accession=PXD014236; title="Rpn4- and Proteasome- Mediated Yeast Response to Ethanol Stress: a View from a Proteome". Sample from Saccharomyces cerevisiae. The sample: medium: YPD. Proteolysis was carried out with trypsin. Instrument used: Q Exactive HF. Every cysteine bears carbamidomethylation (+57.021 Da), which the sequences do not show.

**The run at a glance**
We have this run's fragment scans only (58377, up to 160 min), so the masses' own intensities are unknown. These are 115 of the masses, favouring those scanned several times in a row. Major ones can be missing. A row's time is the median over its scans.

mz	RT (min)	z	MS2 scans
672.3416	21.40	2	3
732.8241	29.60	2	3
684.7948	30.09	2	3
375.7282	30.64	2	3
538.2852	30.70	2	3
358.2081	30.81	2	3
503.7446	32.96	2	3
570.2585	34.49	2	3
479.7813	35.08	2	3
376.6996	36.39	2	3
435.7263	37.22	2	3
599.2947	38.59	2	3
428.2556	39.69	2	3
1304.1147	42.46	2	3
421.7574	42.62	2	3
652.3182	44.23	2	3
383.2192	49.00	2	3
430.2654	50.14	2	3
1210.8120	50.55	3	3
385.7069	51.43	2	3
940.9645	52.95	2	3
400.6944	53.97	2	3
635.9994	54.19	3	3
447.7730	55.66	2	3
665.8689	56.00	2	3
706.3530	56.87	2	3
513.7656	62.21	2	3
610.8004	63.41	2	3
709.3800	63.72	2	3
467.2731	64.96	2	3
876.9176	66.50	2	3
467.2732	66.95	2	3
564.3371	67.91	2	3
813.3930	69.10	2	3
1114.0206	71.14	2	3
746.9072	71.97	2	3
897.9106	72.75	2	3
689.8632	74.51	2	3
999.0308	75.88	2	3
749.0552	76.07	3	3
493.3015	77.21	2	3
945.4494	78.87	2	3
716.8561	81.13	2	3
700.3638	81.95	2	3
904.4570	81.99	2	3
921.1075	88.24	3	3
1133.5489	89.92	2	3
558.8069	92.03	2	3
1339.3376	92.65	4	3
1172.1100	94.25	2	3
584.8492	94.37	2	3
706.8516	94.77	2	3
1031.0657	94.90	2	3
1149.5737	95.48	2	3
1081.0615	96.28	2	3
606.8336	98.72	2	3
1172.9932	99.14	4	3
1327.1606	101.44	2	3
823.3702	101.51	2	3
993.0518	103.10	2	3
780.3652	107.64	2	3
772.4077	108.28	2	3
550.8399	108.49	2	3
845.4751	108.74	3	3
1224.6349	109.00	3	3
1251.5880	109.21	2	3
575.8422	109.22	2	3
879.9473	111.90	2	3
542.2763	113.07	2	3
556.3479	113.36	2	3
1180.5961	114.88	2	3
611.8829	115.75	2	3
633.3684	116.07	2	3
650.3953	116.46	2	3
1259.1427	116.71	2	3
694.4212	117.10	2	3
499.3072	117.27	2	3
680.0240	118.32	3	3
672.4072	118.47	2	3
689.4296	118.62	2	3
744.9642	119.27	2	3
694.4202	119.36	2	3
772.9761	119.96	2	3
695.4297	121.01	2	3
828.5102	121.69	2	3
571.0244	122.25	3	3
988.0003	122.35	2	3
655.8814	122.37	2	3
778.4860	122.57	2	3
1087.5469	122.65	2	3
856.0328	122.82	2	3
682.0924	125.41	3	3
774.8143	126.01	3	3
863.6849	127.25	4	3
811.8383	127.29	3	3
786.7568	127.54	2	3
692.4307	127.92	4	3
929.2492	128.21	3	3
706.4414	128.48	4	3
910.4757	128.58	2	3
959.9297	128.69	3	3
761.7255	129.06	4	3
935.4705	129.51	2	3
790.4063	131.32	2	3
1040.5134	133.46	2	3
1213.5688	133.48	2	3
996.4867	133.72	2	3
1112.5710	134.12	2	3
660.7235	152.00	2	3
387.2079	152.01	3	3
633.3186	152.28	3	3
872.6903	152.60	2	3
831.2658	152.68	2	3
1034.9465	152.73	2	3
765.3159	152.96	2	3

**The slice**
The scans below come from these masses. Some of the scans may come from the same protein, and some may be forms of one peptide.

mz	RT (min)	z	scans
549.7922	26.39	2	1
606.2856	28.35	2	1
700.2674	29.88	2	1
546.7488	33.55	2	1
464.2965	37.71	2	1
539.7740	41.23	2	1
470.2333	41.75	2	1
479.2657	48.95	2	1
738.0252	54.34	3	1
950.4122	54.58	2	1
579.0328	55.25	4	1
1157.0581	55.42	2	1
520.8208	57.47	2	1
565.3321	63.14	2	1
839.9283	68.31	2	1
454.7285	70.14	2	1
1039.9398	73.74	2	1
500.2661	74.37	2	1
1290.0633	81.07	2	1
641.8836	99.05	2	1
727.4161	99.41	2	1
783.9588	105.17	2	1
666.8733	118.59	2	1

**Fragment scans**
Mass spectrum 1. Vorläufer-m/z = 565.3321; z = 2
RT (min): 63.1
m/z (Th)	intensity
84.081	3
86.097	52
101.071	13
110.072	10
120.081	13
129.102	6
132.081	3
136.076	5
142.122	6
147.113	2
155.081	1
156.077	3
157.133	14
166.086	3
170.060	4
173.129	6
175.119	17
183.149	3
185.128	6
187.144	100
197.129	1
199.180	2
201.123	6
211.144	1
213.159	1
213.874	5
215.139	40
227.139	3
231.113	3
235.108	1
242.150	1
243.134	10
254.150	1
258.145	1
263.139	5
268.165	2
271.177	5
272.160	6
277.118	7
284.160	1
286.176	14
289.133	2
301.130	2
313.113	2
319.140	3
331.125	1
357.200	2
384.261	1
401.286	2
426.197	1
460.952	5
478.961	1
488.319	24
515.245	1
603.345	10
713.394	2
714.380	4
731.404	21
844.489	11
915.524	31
Possible peptides:
#1 TIAIQDSLIR | high
From: Valine--tRNA ligase, mitochondrial (VAS1, P07806)
Ion assignments:
  86.097 immonium L/I
  101.071 immonium Q
  157.133 internal-IA-28
  173.129 internal-SL-28
  175.119 y(1)
  185.128 internal-IA
  187.144 a(2)
  197.129 b(2)-18
  201.123 internal-SL
  215.139 b(2)
  242.150 internal-IQ
  268.165 b(3)-18
  271.177 y(2)-17
  286.176 b(3)
  313.113 internal-QDS-18
  331.125 internal-QDS
  357.200 y(6)-18^2
  384.261 y(3)-17
  401.286 y(3)
  488.319 y(4)
  603.345 y(5)
  713.394 y(6)-18
  714.380 y(6)-17
  731.404 y(6)
  844.489 y(7)
  915.524 y(8)

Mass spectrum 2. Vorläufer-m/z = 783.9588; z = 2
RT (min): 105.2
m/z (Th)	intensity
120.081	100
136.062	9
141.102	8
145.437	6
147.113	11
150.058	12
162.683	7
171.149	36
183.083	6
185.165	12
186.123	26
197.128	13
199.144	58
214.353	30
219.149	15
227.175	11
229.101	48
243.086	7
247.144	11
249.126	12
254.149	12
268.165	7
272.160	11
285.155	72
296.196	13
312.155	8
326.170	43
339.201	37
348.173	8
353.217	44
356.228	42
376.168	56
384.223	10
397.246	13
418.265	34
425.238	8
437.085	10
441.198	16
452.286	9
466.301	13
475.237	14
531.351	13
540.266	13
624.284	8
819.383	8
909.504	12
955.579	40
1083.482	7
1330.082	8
Possible peptides:
#1 LGNVIDPLDVITGIK | fairly high
From: Valine--tRNA ligase, mitochondrial (VAS1, P07806)
Ion assignments:
  147.113 y(1)
  285.155 b(3)
  356.228 a(4)
  384.223 b(4)
  418.265 y(4)
  531.351 y(5)
  955.579 y(9)

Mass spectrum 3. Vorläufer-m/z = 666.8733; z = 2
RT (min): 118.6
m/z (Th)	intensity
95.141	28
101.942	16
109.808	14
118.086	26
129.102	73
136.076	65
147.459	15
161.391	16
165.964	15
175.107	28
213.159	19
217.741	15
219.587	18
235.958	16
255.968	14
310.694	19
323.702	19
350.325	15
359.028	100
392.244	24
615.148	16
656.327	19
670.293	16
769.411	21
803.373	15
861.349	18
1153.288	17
Possible peptides:
#1 IVEQLADYLIGV | medium
From: Profilin (PFY1, P07274), if the peptide is right
Ion assignments:
  118.086 y(1)
  136.076 immonium Y
  175.107 y(2)
  213.159 b(2)
  769.411 b(7)

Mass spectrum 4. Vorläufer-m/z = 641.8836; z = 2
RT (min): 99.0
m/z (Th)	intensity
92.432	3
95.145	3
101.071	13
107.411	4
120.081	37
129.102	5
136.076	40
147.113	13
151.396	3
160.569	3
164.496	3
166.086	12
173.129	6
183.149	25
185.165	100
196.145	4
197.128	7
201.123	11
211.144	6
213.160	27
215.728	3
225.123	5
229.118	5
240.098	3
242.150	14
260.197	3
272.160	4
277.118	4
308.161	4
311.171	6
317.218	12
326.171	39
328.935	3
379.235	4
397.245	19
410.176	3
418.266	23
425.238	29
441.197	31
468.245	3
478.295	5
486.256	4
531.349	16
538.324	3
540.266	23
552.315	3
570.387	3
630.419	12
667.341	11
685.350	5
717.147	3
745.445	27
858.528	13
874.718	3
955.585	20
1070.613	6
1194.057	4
Relative to scan 2, the neutral mass is about 284.15 Da lighter. Shared peaks include scan 2's y(1), y(4), y(5) and y(9).
Possible peptides:
#1 VIDPLDVITGIK | high
From: Valine--tRNA ligase, mitochondrial (VAS1, P07806)
Ion assignments:
  129.102 y(1)-18
  147.113 y(1)
  183.149 internal-PL-28
  185.165 a(2)
  201.123 internal-ID-28
  211.144 internal-PL
  213.160 b(2)
  229.118 internal-ID
  260.197 y(2)
  272.160 internal-ITG
  317.218 y(3)
  326.171 internal-IDP
  397.245 a(4)
  418.266 y(4)
  425.238 b(4)
  441.197 internal-DPLD
  478.295 y(9)^2
  531.349 y(5)
  538.324 b(5)
  630.419 y(6)
  745.445 y(7)
  858.528 y(8)
  955.585 y(9)
  1070.613 y(10)

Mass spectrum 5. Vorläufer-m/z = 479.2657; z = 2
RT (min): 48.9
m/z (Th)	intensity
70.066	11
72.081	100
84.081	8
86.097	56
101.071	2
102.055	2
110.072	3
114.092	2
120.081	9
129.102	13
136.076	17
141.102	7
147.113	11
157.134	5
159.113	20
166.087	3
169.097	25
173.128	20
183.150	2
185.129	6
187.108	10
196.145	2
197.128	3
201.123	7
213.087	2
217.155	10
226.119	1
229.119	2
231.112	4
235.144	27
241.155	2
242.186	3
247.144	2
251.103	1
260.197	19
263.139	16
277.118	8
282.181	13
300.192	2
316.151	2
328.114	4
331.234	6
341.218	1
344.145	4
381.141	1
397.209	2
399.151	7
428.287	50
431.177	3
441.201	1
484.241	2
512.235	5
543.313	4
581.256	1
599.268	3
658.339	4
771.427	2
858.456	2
Possible peptides:
#1 VSLDDPALK | high
From: Valine--tRNA ligase, mitochondrial (VAS1, P07806)
Ion assignments:
  70.066 immonium P
  72.081 immonium V
  84.081 immonium K-17
  86.097 immonium L/I
  129.102 y(1)-18
  147.113 y(1)
  157.134 internal-AL-28
  159.113 a(2)
  169.097 b(2)-18
  173.128 internal-SL-28
  185.129 internal-AL
  187.108 b(2)
  201.123 internal-SL
  213.087 internal-DP
  229.119 internal-LD
  242.186 y(2)-18
  260.197 y(2)
  282.181 b(3)-18
  300.192 b(3)
  316.151 internal-SLD
  328.114 internal-DDP
  331.234 y(3)
  344.145 internal-LDD
  397.209 b(4)-18
  399.151 internal-DDPA
  428.287 y(4)
  431.177 internal-SLDD
  441.201 internal-LDDP
  512.235 b(5)-18
  543.313 y(5)
  658.339 y(6)
  771.427 y(7)
  858.456 y(8)

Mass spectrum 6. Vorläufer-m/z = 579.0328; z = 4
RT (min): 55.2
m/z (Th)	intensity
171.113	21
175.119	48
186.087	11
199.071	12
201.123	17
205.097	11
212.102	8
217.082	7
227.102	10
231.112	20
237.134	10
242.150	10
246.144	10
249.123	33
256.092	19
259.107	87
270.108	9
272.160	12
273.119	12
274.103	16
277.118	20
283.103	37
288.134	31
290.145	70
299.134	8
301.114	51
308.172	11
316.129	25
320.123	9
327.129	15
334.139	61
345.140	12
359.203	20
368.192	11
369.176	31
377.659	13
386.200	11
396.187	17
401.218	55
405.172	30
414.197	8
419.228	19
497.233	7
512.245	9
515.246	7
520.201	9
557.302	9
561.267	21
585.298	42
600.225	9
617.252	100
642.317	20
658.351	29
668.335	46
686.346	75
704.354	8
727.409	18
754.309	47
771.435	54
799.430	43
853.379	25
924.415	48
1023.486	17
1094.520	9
Possible peptides:
#1 TTRPETIFGDTAVAVHPDDDR | high
From: Valine--tRNA ligase, mitochondrial (VAS1, P07806)
Ion assignments:
  171.113 internal-AV
  175.119 y(1)
  199.071 internal-DT-18
  205.097 internal-FG
  217.082 internal-DT
  227.102 internal-PE
  237.134 internal-VH
  242.150 internal-AVA
  256.092 internal-GDT-18
  272.160 internal-TAV
  273.119 y(2)-17
  274.103 internal-GDT
  290.145 y(2)
  308.172 internal-AVH
  320.123 internal-FGD
  345.140 internal-GDTA
  359.203 b(3)
  377.659 y(6)^2
  405.172 y(3)
  419.228 internal-TIFG
  512.245 y(9)^2
  520.201 y(4)
  557.302 a(5)
  585.298 b(5)
  600.225 y(5)-17
  617.252 y(5)
  658.351 a(6)
  668.335 b(6)-18
  686.346 b(6)
  754.309 y(6)
  771.435 a(7)
  799.430 b(7)
  853.379 y(7)
  924.415 y(8)
  1023.486 y(9)
  1094.520 y(10)

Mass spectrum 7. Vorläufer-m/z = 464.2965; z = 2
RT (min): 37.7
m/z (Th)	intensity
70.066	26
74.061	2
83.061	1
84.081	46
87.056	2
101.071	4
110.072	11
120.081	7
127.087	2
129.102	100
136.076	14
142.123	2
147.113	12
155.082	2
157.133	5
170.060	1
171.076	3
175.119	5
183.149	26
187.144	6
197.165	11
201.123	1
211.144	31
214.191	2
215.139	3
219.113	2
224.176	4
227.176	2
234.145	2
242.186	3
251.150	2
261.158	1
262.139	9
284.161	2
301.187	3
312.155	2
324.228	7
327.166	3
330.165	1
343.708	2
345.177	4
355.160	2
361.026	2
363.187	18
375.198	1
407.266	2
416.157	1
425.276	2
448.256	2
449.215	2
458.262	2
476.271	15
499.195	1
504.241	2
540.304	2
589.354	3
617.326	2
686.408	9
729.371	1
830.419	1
Possible peptides:
#1 KIPIITDK | high
From: Valine--tRNA ligase, mitochondrial (VAS1, P07806)
Ion assignments:
  70.066 immonium P
  74.061 immonium T
  84.081 immonium K-17
  129.102 y(1)-18
  147.113 y(1)
  214.191 a(2)
  224.176 b(2)-18
  242.186 b(2)
  262.139 y(2)
  312.155 internal-ITD-18
  324.228 internal-IPI
  330.165 internal-ITD
  343.708 y(6)^2
  345.177 y(3)-18
  363.187 y(3)
  425.276 internal-PIIT
  458.262 y(4)-18
  476.271 y(4)
  540.304 internal-PIITD
  589.354 y(5)
  686.408 y(6)

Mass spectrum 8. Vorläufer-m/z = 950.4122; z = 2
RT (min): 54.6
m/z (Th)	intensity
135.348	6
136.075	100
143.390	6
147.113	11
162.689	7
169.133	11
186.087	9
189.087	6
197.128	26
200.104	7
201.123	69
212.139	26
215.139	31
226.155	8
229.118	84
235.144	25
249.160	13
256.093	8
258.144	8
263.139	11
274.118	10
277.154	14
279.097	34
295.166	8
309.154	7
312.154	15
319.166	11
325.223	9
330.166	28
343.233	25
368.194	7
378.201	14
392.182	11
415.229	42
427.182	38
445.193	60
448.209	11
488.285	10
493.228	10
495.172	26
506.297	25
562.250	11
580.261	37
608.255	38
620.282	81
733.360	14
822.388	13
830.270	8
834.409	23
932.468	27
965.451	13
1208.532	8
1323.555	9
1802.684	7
Possible peptides:
#1 YVGQEDNEMTIPTCSR | fairly high
From: Valine--tRNA ligase, mitochondrial (VAS1, P07806)
Ion assignments:
  136.075 immonium Y
  235.144 a(2)
  263.139 b(2)
  448.209 b(4)
  620.282 y(5)
  733.360 y(6)
  834.409 y(7)
  965.451 y(8)
  1208.532 y(10)
  1323.555 y(11)

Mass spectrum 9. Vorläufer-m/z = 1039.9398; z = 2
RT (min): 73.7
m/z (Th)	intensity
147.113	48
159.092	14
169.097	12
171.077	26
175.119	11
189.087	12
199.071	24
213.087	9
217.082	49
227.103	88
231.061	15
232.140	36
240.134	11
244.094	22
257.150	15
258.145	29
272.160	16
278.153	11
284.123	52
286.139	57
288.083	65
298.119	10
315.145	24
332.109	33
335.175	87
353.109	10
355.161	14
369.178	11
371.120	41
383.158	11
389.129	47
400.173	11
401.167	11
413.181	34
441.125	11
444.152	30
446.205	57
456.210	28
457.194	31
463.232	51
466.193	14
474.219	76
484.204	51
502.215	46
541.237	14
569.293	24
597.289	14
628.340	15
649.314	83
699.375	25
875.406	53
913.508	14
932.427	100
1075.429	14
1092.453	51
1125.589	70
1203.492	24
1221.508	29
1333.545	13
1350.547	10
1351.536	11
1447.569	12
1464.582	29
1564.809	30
Possible peptides:
#1 TDDGLLNEECGPEWQGMK | high
From: Valine--tRNA ligase, mitochondrial (VAS1, P07806)
Ion assignments:
  147.113 y(1)
  159.092 immonium W
  189.087 a(2)
  199.071 b(2)-18
  217.082 b(2)
  227.103 internal-PE
  231.061 internal-DD
  244.094 internal-NE
  278.153 y(2)
  284.123 internal-GPE
  286.139 internal-DGL
  288.083 internal-DDG
  315.145 internal-WQ
  332.109 b(3)
  335.175 y(3)
  371.120 b(4)-18
  389.129 b(4)
  401.167 internal-DDGL
  413.181 internal-PEW
  444.152 internal-ECGP
  446.205 y(4)-17
  463.232 y(4)
  474.219 a(5)
  484.204 b(5)-18
  502.215 b(5)
  541.237 internal-PEWQ
  597.289 b(6)-18
  649.314 y(5)
  875.406 y(7)
  932.427 y(8)
  1075.429 y(9)-17
  1092.453 y(9)
  1203.492 y(10)-18
  1221.508 y(10)
  1350.547 y(11)
  1447.569 y(12)-17
  1464.582 y(12)

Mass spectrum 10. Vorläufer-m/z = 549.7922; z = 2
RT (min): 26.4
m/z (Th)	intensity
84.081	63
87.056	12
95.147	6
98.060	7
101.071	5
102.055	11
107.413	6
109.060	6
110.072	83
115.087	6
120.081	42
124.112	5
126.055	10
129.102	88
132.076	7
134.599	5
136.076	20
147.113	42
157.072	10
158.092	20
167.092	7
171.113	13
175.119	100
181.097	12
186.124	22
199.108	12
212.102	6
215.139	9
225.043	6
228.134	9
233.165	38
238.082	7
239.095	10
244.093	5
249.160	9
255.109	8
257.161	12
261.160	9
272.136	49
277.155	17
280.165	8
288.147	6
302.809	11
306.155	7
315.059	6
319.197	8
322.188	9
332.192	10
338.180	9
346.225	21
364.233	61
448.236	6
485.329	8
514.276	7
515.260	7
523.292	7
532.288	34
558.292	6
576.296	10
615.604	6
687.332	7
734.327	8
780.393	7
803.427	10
Possible peptides:
#1 PPTVQAGEATK | very low
#2 PTPVQAGEATK | very low
Two adjacent residues could be the other way round.
From: Profilin (PFY1, P07274), if the peptide is right
Ion assignments (top candidate):
  84.081 immonium K-17
  101.071 immonium Q
  102.055 immonium E
  129.102 y(1)-18
  147.113 y(1)
  319.197 y(3)
  448.236 y(4)
  523.292 b(5)
  558.292 y(6)-18
  576.296 y(6)
  687.332 y(7)-17
  780.393 b(8)
  803.427 y(8)

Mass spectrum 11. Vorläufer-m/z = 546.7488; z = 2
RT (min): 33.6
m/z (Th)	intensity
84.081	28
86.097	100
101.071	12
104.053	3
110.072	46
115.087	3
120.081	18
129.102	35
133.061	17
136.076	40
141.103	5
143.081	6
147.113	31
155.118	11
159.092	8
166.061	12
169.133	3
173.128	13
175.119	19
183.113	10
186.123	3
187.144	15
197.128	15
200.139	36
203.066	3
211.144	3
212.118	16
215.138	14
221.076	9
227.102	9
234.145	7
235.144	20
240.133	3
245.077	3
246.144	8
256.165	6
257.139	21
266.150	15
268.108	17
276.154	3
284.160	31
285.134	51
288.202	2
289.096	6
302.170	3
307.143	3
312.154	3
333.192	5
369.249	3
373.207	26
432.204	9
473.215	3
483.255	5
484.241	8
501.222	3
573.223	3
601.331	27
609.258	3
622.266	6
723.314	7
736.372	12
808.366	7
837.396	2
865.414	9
Possible peptides:
#1 FHFCQPEK | high
From: Transmembrane 9 superfamily member 1 (EMP70, P32802)
Ion assignments:
  84.081 immonium K-17
  101.071 immonium Q
  110.072 immonium H
  120.081 immonium F
  129.102 y(1)-18
  147.113 y(1)
  257.139 a(2)
  276.154 y(2)
  285.134 b(2)
  373.207 y(3)
  432.204 b(3)
  473.215 y(7)^2
  483.255 y(4)-18
  484.241 y(4)-17
  573.223 internal-HFCQ
  808.366 y(6)

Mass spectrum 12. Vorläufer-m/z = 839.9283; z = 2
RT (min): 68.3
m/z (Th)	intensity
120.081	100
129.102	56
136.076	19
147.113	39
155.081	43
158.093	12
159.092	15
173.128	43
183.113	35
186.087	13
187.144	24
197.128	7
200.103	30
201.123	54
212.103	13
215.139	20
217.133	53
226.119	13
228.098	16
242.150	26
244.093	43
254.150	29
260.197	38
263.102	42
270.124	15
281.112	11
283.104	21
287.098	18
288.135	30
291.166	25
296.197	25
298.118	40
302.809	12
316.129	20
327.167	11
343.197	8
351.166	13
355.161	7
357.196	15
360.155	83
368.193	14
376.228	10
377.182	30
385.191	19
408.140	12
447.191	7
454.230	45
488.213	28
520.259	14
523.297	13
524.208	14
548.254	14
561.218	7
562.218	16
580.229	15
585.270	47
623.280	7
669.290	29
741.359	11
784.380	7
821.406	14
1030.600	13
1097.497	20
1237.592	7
Possible peptides:
#1 VTLQGNLDPGVMYGSK | fairly high
From: Uroporphyrinogen decarboxylase (HEM12, P32347)
Ion assignments:
  129.102 y(1)-18
  136.076 immonium Y
  147.113 y(1)
  173.128 a(2)
  183.113 b(2)-18
  201.123 b(2)
  254.150 internal-PGV
  291.166 y(3)
  296.197 b(3)-18
  343.197 internal-TLQ
  385.191 internal-PGVM
  454.230 y(4)
  548.254 internal-PGVMY
  585.270 y(5)
  741.359 y(7)
  1237.592 y(12)

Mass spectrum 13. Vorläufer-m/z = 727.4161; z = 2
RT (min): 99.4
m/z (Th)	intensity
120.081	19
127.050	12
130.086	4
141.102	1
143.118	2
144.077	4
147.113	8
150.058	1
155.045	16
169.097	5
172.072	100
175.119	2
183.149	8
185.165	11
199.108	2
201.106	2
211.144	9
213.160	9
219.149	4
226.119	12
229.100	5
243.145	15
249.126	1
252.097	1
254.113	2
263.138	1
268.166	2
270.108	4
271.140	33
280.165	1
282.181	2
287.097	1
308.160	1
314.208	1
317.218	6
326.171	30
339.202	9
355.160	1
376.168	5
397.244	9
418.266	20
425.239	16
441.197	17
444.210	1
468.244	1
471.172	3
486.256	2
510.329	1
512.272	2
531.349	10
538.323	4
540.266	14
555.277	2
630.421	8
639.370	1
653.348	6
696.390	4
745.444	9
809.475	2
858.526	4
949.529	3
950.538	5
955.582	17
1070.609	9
Compared with scan 2, the neutral mass is about 113.09 Da lighter. Shared peaks include scan 2's y(1), y(4), y(5) and y(9). Moved by the same mass: that scan's b(3) to 172.072 (b(2) here), b(4) to 271.140 (b(3) here).
Possible peptides:
#1 GNVIDPLDVITGIK | high
From: Valine--tRNA ligase, mitochondrial (VAS1, P07806)
Ion assignments:
  130.086 y(1)-17
  144.077 a(2)
  147.113 y(1)
  155.045 b(2)-17
  172.072 b(2)
  183.149 internal-PL-28
  185.165 internal-VI-28
  211.144 internal-PL
  213.160 internal-VI
  243.145 a(3)
  254.113 b(3)-17
  271.140 b(3)
  314.208 internal-VIT
  317.218 y(3)
  326.171 internal-IDP
  418.266 y(4)
  425.239 internal-VIDP
  441.197 internal-DPLD
  531.349 y(5)
  538.323 internal-PLDVI
  630.421 y(6)
  639.370 internal-PLDVIT
  745.444 y(7)
  858.526 y(8)
  955.582 y(9)
  1070.609 y(10)

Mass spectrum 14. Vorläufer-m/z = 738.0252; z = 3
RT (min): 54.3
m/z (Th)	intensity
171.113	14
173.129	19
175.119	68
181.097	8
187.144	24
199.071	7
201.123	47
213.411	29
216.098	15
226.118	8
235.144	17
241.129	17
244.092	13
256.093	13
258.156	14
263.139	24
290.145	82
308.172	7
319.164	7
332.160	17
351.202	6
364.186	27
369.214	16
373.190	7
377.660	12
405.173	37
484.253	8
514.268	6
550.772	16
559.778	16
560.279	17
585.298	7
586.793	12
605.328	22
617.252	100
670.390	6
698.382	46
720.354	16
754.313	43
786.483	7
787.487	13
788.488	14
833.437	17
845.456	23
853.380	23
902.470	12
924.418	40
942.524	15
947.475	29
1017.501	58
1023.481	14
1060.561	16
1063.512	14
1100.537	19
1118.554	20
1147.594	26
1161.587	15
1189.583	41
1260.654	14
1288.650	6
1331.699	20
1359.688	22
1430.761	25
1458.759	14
Compared with scan 6, the neutral mass is about 101.05 Da lighter. Shared peaks include that scan's y(2), y(3), y(5), y(6), y(6)^2, y(7), y(8) and y(9). Moved by the same mass: scan 6's b(3) to 258.156 (b(2) here), b(5) to 484.253 (b(4) here), b(6) to 585.298 (b(5) here), b(7) to 698.382 (b(6) here).
Possible peptides:
#1 TRPETIFGDTAVAVHPDDDR | high
From: Valine--tRNA ligase, mitochondrial (VAS1, P07806)
Ion assignments:
  171.113 internal-AV
  175.119 y(1)
  241.129 b(2)-17
  258.156 b(2)
  290.145 y(2)
  308.172 internal-AVH
  377.660 y(6)^2
  405.173 y(3)
  484.253 b(4)
  550.772 b(10)-18^2
  559.778 b(10)^2
  560.279 b(10)^2 isotope
  585.298 b(5)
  617.252 y(5)
  670.390 a(6)
  698.382 b(6)
  754.313 y(6)
  845.456 b(7)
  853.380 y(7)
  902.470 b(8)
  924.418 y(8)
  1017.501 b(9)
  1023.481 y(9)
  1100.537 b(10)-18
  1118.554 b(10)
  1161.587 a(11)
  1189.583 b(11)
  1260.654 a(12)
  1288.650 b(12)
  1331.699 a(13)
  1359.688 b(13)
  1430.761 a(14)
  1458.759 b(14)

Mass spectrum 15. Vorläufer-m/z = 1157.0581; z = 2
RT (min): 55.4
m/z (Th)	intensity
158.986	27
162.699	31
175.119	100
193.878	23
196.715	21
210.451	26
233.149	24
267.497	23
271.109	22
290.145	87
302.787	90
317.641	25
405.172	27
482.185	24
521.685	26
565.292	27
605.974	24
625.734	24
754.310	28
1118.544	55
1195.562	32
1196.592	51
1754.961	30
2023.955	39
The same neutral mass as scan 6, in a different charge state and at about the same time. Recurring here: that scan's y(1), y(2), y(3) and y(6).
Possible peptides:
#1 TTRPETIFGDTAVAVHPDDDR | fairly high
From: Valine--tRNA ligase, mitochondrial (VAS1, P07806)
Ion assignments:
  175.119 y(1)
  290.145 y(2)
  405.172 y(3)
  754.310 y(6)
  1118.544 b(10)
  1195.562 y(11)
  2023.955 b(19)

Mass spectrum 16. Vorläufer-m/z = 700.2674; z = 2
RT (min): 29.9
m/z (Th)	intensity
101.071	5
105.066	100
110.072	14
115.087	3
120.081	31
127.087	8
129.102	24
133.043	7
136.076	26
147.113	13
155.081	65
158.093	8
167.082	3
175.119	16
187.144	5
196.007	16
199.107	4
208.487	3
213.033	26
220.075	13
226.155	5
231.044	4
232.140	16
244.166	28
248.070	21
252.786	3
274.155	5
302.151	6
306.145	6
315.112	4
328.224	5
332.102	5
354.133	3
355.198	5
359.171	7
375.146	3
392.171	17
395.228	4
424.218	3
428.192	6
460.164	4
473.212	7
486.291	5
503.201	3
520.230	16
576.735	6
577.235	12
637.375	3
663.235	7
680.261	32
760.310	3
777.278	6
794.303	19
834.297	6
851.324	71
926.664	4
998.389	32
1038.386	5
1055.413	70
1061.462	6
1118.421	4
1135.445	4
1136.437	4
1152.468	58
Possible peptides:
#1 SCPGFGNCQCGR | high
From: Copper transport protein CTR1 (CTR1, P49573)
Ion assignments:
  101.071 immonium Q
  120.081 immonium F
  127.087 internal-PG-28
  133.043 immonium C(cam)
  155.081 internal-PG
  158.093 y(1)-17
  175.119 y(1)
  220.075 a(2)
  232.140 y(2)
  248.070 b(2)
  302.151 internal-PGF
  315.112 internal-CPG
  332.102 internal-GNC
  359.171 internal-PGFG
  375.146 y(3)-17
  392.171 y(3)
  460.164 internal-GNCQ
  473.212 internal-PGFGN
  503.201 y(4)-17
  520.230 y(4)
  576.735 y(10)^2
  663.235 y(5)-17
  680.261 y(5)
  777.278 y(6)-17
  794.303 y(6)
  834.297 y(7)-17
  851.324 y(7)
  998.389 y(8)
  1038.386 y(9)-17
  1055.413 y(9)
  1135.445 y(10)-17
  1152.468 y(10)

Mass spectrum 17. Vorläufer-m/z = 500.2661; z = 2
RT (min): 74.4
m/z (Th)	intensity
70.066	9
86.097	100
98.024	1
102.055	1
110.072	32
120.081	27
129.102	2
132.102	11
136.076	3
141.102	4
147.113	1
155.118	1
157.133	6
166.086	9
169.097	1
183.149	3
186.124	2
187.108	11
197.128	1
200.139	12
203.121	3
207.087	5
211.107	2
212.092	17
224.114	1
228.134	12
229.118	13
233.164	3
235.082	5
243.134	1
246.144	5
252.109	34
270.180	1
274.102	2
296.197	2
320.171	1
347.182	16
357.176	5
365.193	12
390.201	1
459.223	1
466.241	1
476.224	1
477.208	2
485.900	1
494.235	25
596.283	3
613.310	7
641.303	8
Possible peptides:
#1 HNLEFINI | high
From: Valine--tRNA ligase, mitochondrial (VAS1, P07806)
Ion assignments:
  86.097 immonium L/I
  102.055 immonium E
  110.072 immonium H
  120.081 immonium F
  132.102 y(1)
  224.114 a(2)
  228.134 y(2)-18
  229.118 y(2)-17
  235.082 b(2)-17
  243.134 internal-LE
  246.144 y(2)
  252.109 b(2)
  347.182 b(3)-18
  357.176 internal-NLE
  365.193 b(3)
  390.201 internal-LEF
  466.241 a(4)
  476.224 b(4)-18
  477.208 b(4)-17
  494.235 b(4)
  613.310 a(5)
  641.303 b(5)

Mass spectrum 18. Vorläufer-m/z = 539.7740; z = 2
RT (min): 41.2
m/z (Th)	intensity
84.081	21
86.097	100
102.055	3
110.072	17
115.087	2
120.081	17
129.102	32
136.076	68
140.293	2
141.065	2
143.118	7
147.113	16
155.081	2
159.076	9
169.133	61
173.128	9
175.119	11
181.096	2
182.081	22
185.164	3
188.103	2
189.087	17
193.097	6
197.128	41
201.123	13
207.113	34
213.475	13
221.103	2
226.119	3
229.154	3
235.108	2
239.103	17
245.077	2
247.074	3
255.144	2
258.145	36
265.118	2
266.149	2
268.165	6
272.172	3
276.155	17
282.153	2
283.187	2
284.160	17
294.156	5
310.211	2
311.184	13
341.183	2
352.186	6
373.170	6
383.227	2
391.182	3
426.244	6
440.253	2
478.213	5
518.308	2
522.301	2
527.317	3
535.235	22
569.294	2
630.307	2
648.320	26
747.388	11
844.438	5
Possible peptides:
#1 AYPVIGSDEK | high
From: Valine--tRNA ligase, mitochondrial (VAS1, P07806)
Ion assignments:
  84.081 immonium K-17
  86.097 immonium L/I
  102.055 immonium E
  129.102 y(1)-18
  136.076 immonium Y
  147.113 y(1)
  169.133 internal-PV-28
  197.128 internal-PV
  207.113 a(2)
  235.108 b(2)
  245.077 internal-DE
  258.145 y(2)-18
  276.155 y(2)
  310.211 internal-PVI
  373.170 y(3)-18
  391.182 y(3)
  478.213 y(4)
  535.235 y(5)
  569.294 internal-PVIGSD
  630.307 y(6)-18
  648.320 y(6)
  747.388 y(7)
  844.438 y(8)

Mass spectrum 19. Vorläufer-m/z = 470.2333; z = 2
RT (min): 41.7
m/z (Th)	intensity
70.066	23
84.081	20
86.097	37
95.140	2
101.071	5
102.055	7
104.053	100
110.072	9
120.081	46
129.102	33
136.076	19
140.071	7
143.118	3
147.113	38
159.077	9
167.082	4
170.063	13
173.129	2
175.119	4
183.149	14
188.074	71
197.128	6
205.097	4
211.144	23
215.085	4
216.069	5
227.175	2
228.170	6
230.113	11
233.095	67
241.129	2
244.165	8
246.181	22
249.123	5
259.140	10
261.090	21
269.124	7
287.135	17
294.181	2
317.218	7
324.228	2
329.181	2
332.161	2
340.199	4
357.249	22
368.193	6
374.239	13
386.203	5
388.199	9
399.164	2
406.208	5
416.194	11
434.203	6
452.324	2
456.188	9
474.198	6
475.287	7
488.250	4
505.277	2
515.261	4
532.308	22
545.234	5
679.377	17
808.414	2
Possible peptides:
#1 MEFGTGAVK | high
From: Valine--tRNA ligase, mitochondrial (VAS1, P07806)
Ion assignments:
  84.081 immonium K-17
  102.055 immonium E
  104.053 immonium M
  120.081 immonium F
  129.102 y(1)-18
  147.113 y(1)
  159.077 internal-GT
  205.097 internal-FG
  228.170 y(2)-18
  230.113 internal-TGA
  233.095 a(2)
  246.181 y(2)
  261.090 b(2)
  287.135 internal-GTGA
  317.218 y(3)
  329.181 internal-TGAV
  374.239 y(4)
  475.287 y(5)
  532.308 y(6)
  679.377 y(7)
  808.414 y(8)

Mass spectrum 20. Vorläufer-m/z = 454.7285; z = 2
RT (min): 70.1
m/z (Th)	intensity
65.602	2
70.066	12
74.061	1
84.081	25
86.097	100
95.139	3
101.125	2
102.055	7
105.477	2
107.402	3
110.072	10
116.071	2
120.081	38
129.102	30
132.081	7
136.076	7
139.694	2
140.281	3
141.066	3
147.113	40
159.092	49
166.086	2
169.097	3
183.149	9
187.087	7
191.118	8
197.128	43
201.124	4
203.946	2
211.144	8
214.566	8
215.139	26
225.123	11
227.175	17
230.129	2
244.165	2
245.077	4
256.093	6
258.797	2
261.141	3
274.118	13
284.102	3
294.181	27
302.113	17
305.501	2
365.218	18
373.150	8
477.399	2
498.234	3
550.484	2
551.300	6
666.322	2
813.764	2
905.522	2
Possible peptides:
#1 ELDWAFK | fairly high
From: Uroporphyrinogen decarboxylase (HEM12, P32347)
Ion assignments:
  84.081 immonium K-17
  86.097 immonium L/I
  102.055 a(1)
  120.081 immonium F
  129.102 y(1)-18
  147.113 y(1)
  159.092 immonium W
  215.139 a(2)
  225.123 b(2)-18
  274.118 internal-DW-28
  294.181 y(2)
  302.113 internal-DW
  365.218 y(3)
  373.150 internal-DWA
  551.300 y(4)
  666.322 y(5)

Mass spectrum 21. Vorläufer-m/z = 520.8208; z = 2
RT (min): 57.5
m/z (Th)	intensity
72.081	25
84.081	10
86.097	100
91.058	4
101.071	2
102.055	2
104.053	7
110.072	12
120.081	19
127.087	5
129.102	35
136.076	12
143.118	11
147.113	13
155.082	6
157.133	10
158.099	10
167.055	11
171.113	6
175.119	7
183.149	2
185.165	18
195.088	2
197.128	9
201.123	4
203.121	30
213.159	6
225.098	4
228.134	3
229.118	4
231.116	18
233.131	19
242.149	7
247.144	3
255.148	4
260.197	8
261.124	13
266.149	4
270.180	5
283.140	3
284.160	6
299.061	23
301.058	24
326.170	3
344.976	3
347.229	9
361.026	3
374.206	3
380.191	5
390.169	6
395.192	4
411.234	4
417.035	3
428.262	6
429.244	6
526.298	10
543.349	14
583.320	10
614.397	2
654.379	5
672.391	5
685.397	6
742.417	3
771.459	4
Possible peptides:
#1 GVIVEPVSIK | fairly high
From: Transmembrane 9 superfamily member 1 (EMP70, P32802)
Ion assignments:
  72.081 immonium V
  84.081 immonium K-17
  86.097 immonium L/I
  102.055 immonium E
  129.102 a(2)
  147.113 y(1)
  260.197 y(2)
  266.149 internal-PVS-18
  270.180 b(3)
  284.160 internal-PVS
  326.170 internal-VEP
  347.229 y(3)
  543.349 y(5)
  654.379 y(6)-18
  672.391 y(6)
  771.459 y(7)

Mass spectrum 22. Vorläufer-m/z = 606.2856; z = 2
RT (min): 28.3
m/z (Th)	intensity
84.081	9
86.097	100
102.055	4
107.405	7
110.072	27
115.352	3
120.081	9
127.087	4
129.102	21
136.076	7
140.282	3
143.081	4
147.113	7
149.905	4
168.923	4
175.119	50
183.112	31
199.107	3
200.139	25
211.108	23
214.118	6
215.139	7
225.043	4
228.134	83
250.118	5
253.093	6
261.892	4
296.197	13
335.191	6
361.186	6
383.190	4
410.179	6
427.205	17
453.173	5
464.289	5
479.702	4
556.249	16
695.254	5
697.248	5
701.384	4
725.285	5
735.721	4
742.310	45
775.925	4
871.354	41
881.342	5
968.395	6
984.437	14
Possible peptides:
#1 INIEGEEHDR | high
From: Valine--tRNA ligase, mitochondrial (VAS1, P07806)
Ion assignments:
  86.097 immonium L/I
  102.055 immonium E
  110.072 immonium H
  175.119 y(1)
  200.139 a(2)
  211.108 b(2)-17
  228.134 b(2)
  253.093 internal-HD
  410.179 y(3)-17
  427.205 y(3)
  453.173 internal-GEEH
  556.249 y(4)
  725.285 y(6)-17
  742.310 y(6)
  871.354 y(7)
  984.437 y(8)

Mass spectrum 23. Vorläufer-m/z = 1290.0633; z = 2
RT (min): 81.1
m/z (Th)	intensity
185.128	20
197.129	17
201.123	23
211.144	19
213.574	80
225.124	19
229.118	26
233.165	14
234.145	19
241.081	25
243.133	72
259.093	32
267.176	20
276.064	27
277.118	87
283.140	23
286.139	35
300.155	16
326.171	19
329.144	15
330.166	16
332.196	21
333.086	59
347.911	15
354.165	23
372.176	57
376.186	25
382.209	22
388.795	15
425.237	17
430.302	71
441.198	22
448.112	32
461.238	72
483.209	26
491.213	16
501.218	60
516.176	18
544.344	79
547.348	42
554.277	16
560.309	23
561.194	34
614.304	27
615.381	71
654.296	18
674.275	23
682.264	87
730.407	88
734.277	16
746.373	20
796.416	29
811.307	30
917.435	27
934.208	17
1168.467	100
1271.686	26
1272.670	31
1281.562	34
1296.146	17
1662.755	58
Possible peptides:
#1 DCGDLLENPNAVLGSNVECSQCK | fairly high
From: DNA-directed RNA polymerase I subunit RPA12 (RPA12, P32529)
Ion assignments:
  276.064 b(2)
  283.140 internal-PNA
  286.139 internal-GDL
  333.086 b(3)
  382.209 internal-PNAV
  448.112 b(4)
  561.194 b(5)
  674.275 b(6)
  682.264 y(5)
  811.307 y(6)
  1168.467 y(10)
  1281.562 y(11)
  1662.755 y(15)

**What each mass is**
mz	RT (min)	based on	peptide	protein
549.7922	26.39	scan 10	PPTVQAGEATK (only a guess)	PFY1, if the peptide is right
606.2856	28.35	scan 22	INIEGEEHDR	VAS1
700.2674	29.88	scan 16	SCPGFGNCQCGR	CTR1
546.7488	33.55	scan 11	FHFCQPEK	EMP70
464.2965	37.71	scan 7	KIPIITDK	VAS1
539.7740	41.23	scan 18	AYPVIGSDEK	VAS1
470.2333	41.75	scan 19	MEFGTGAVK	VAS1
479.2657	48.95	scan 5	VSLDDPALK	VAS1
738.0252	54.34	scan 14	TRPETIFGDTAVAVHPDDDR	VAS1
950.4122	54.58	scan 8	YVGQEDNEMTIPTCSR	VAS1
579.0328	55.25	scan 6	TTRPETIFGDTAVAVHPDDDR	VAS1
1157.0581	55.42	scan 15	TTRPETIFGDTAVAVHPDDDR	VAS1
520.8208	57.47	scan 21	GVIVEPVSIK	EMP70
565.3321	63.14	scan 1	TIAIQDSLIR	VAS1
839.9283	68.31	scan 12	VTLQGNLDPGVMYGSK	HEM12
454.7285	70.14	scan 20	ELDWAFK	HEM12
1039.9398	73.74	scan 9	TDDGLLNEECGPEWQGMK	VAS1
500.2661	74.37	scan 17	HNLEFINI	VAS1
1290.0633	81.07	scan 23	DCGDLLENPNAVLGSNVECSQCK	RPA12
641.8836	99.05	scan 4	VIDPLDVITGIK	VAS1
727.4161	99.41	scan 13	GNVIDPLDVITGIK	VAS1
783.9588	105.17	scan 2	LGNVIDPLDVITGIK	VAS1
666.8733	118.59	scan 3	IVEQLADYLIGV (uncertain)	PFY1, if the peptide is right

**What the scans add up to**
- Scans 1, 2, 4, 5, 6, 7, 8, 9, 13, 14, 15, 17, 18, 19 and 22: 14 peptides of Valine--tRNA ligase, mitochondrial (VAS1, P07806). These scans cover residues 138-146, 203-212, 365-374, 379-399, 416-423, 428-436, 452-459, 461-478, 496-511, 582-591 and 708-722 of its 1104 residues.
- Scans 11 and 21: 2 peptides of Transmembrane 9 superfamily member 1 (EMP70, P32802). These scans cover residues 80-87 and 240-249 of its 667 residues.
- Scans 12 and 20: 2 peptides of Uroporphyrinogen decarboxylase (HEM12, P32347). These scans cover residues 126-132 and 296-311 of its 362 residues.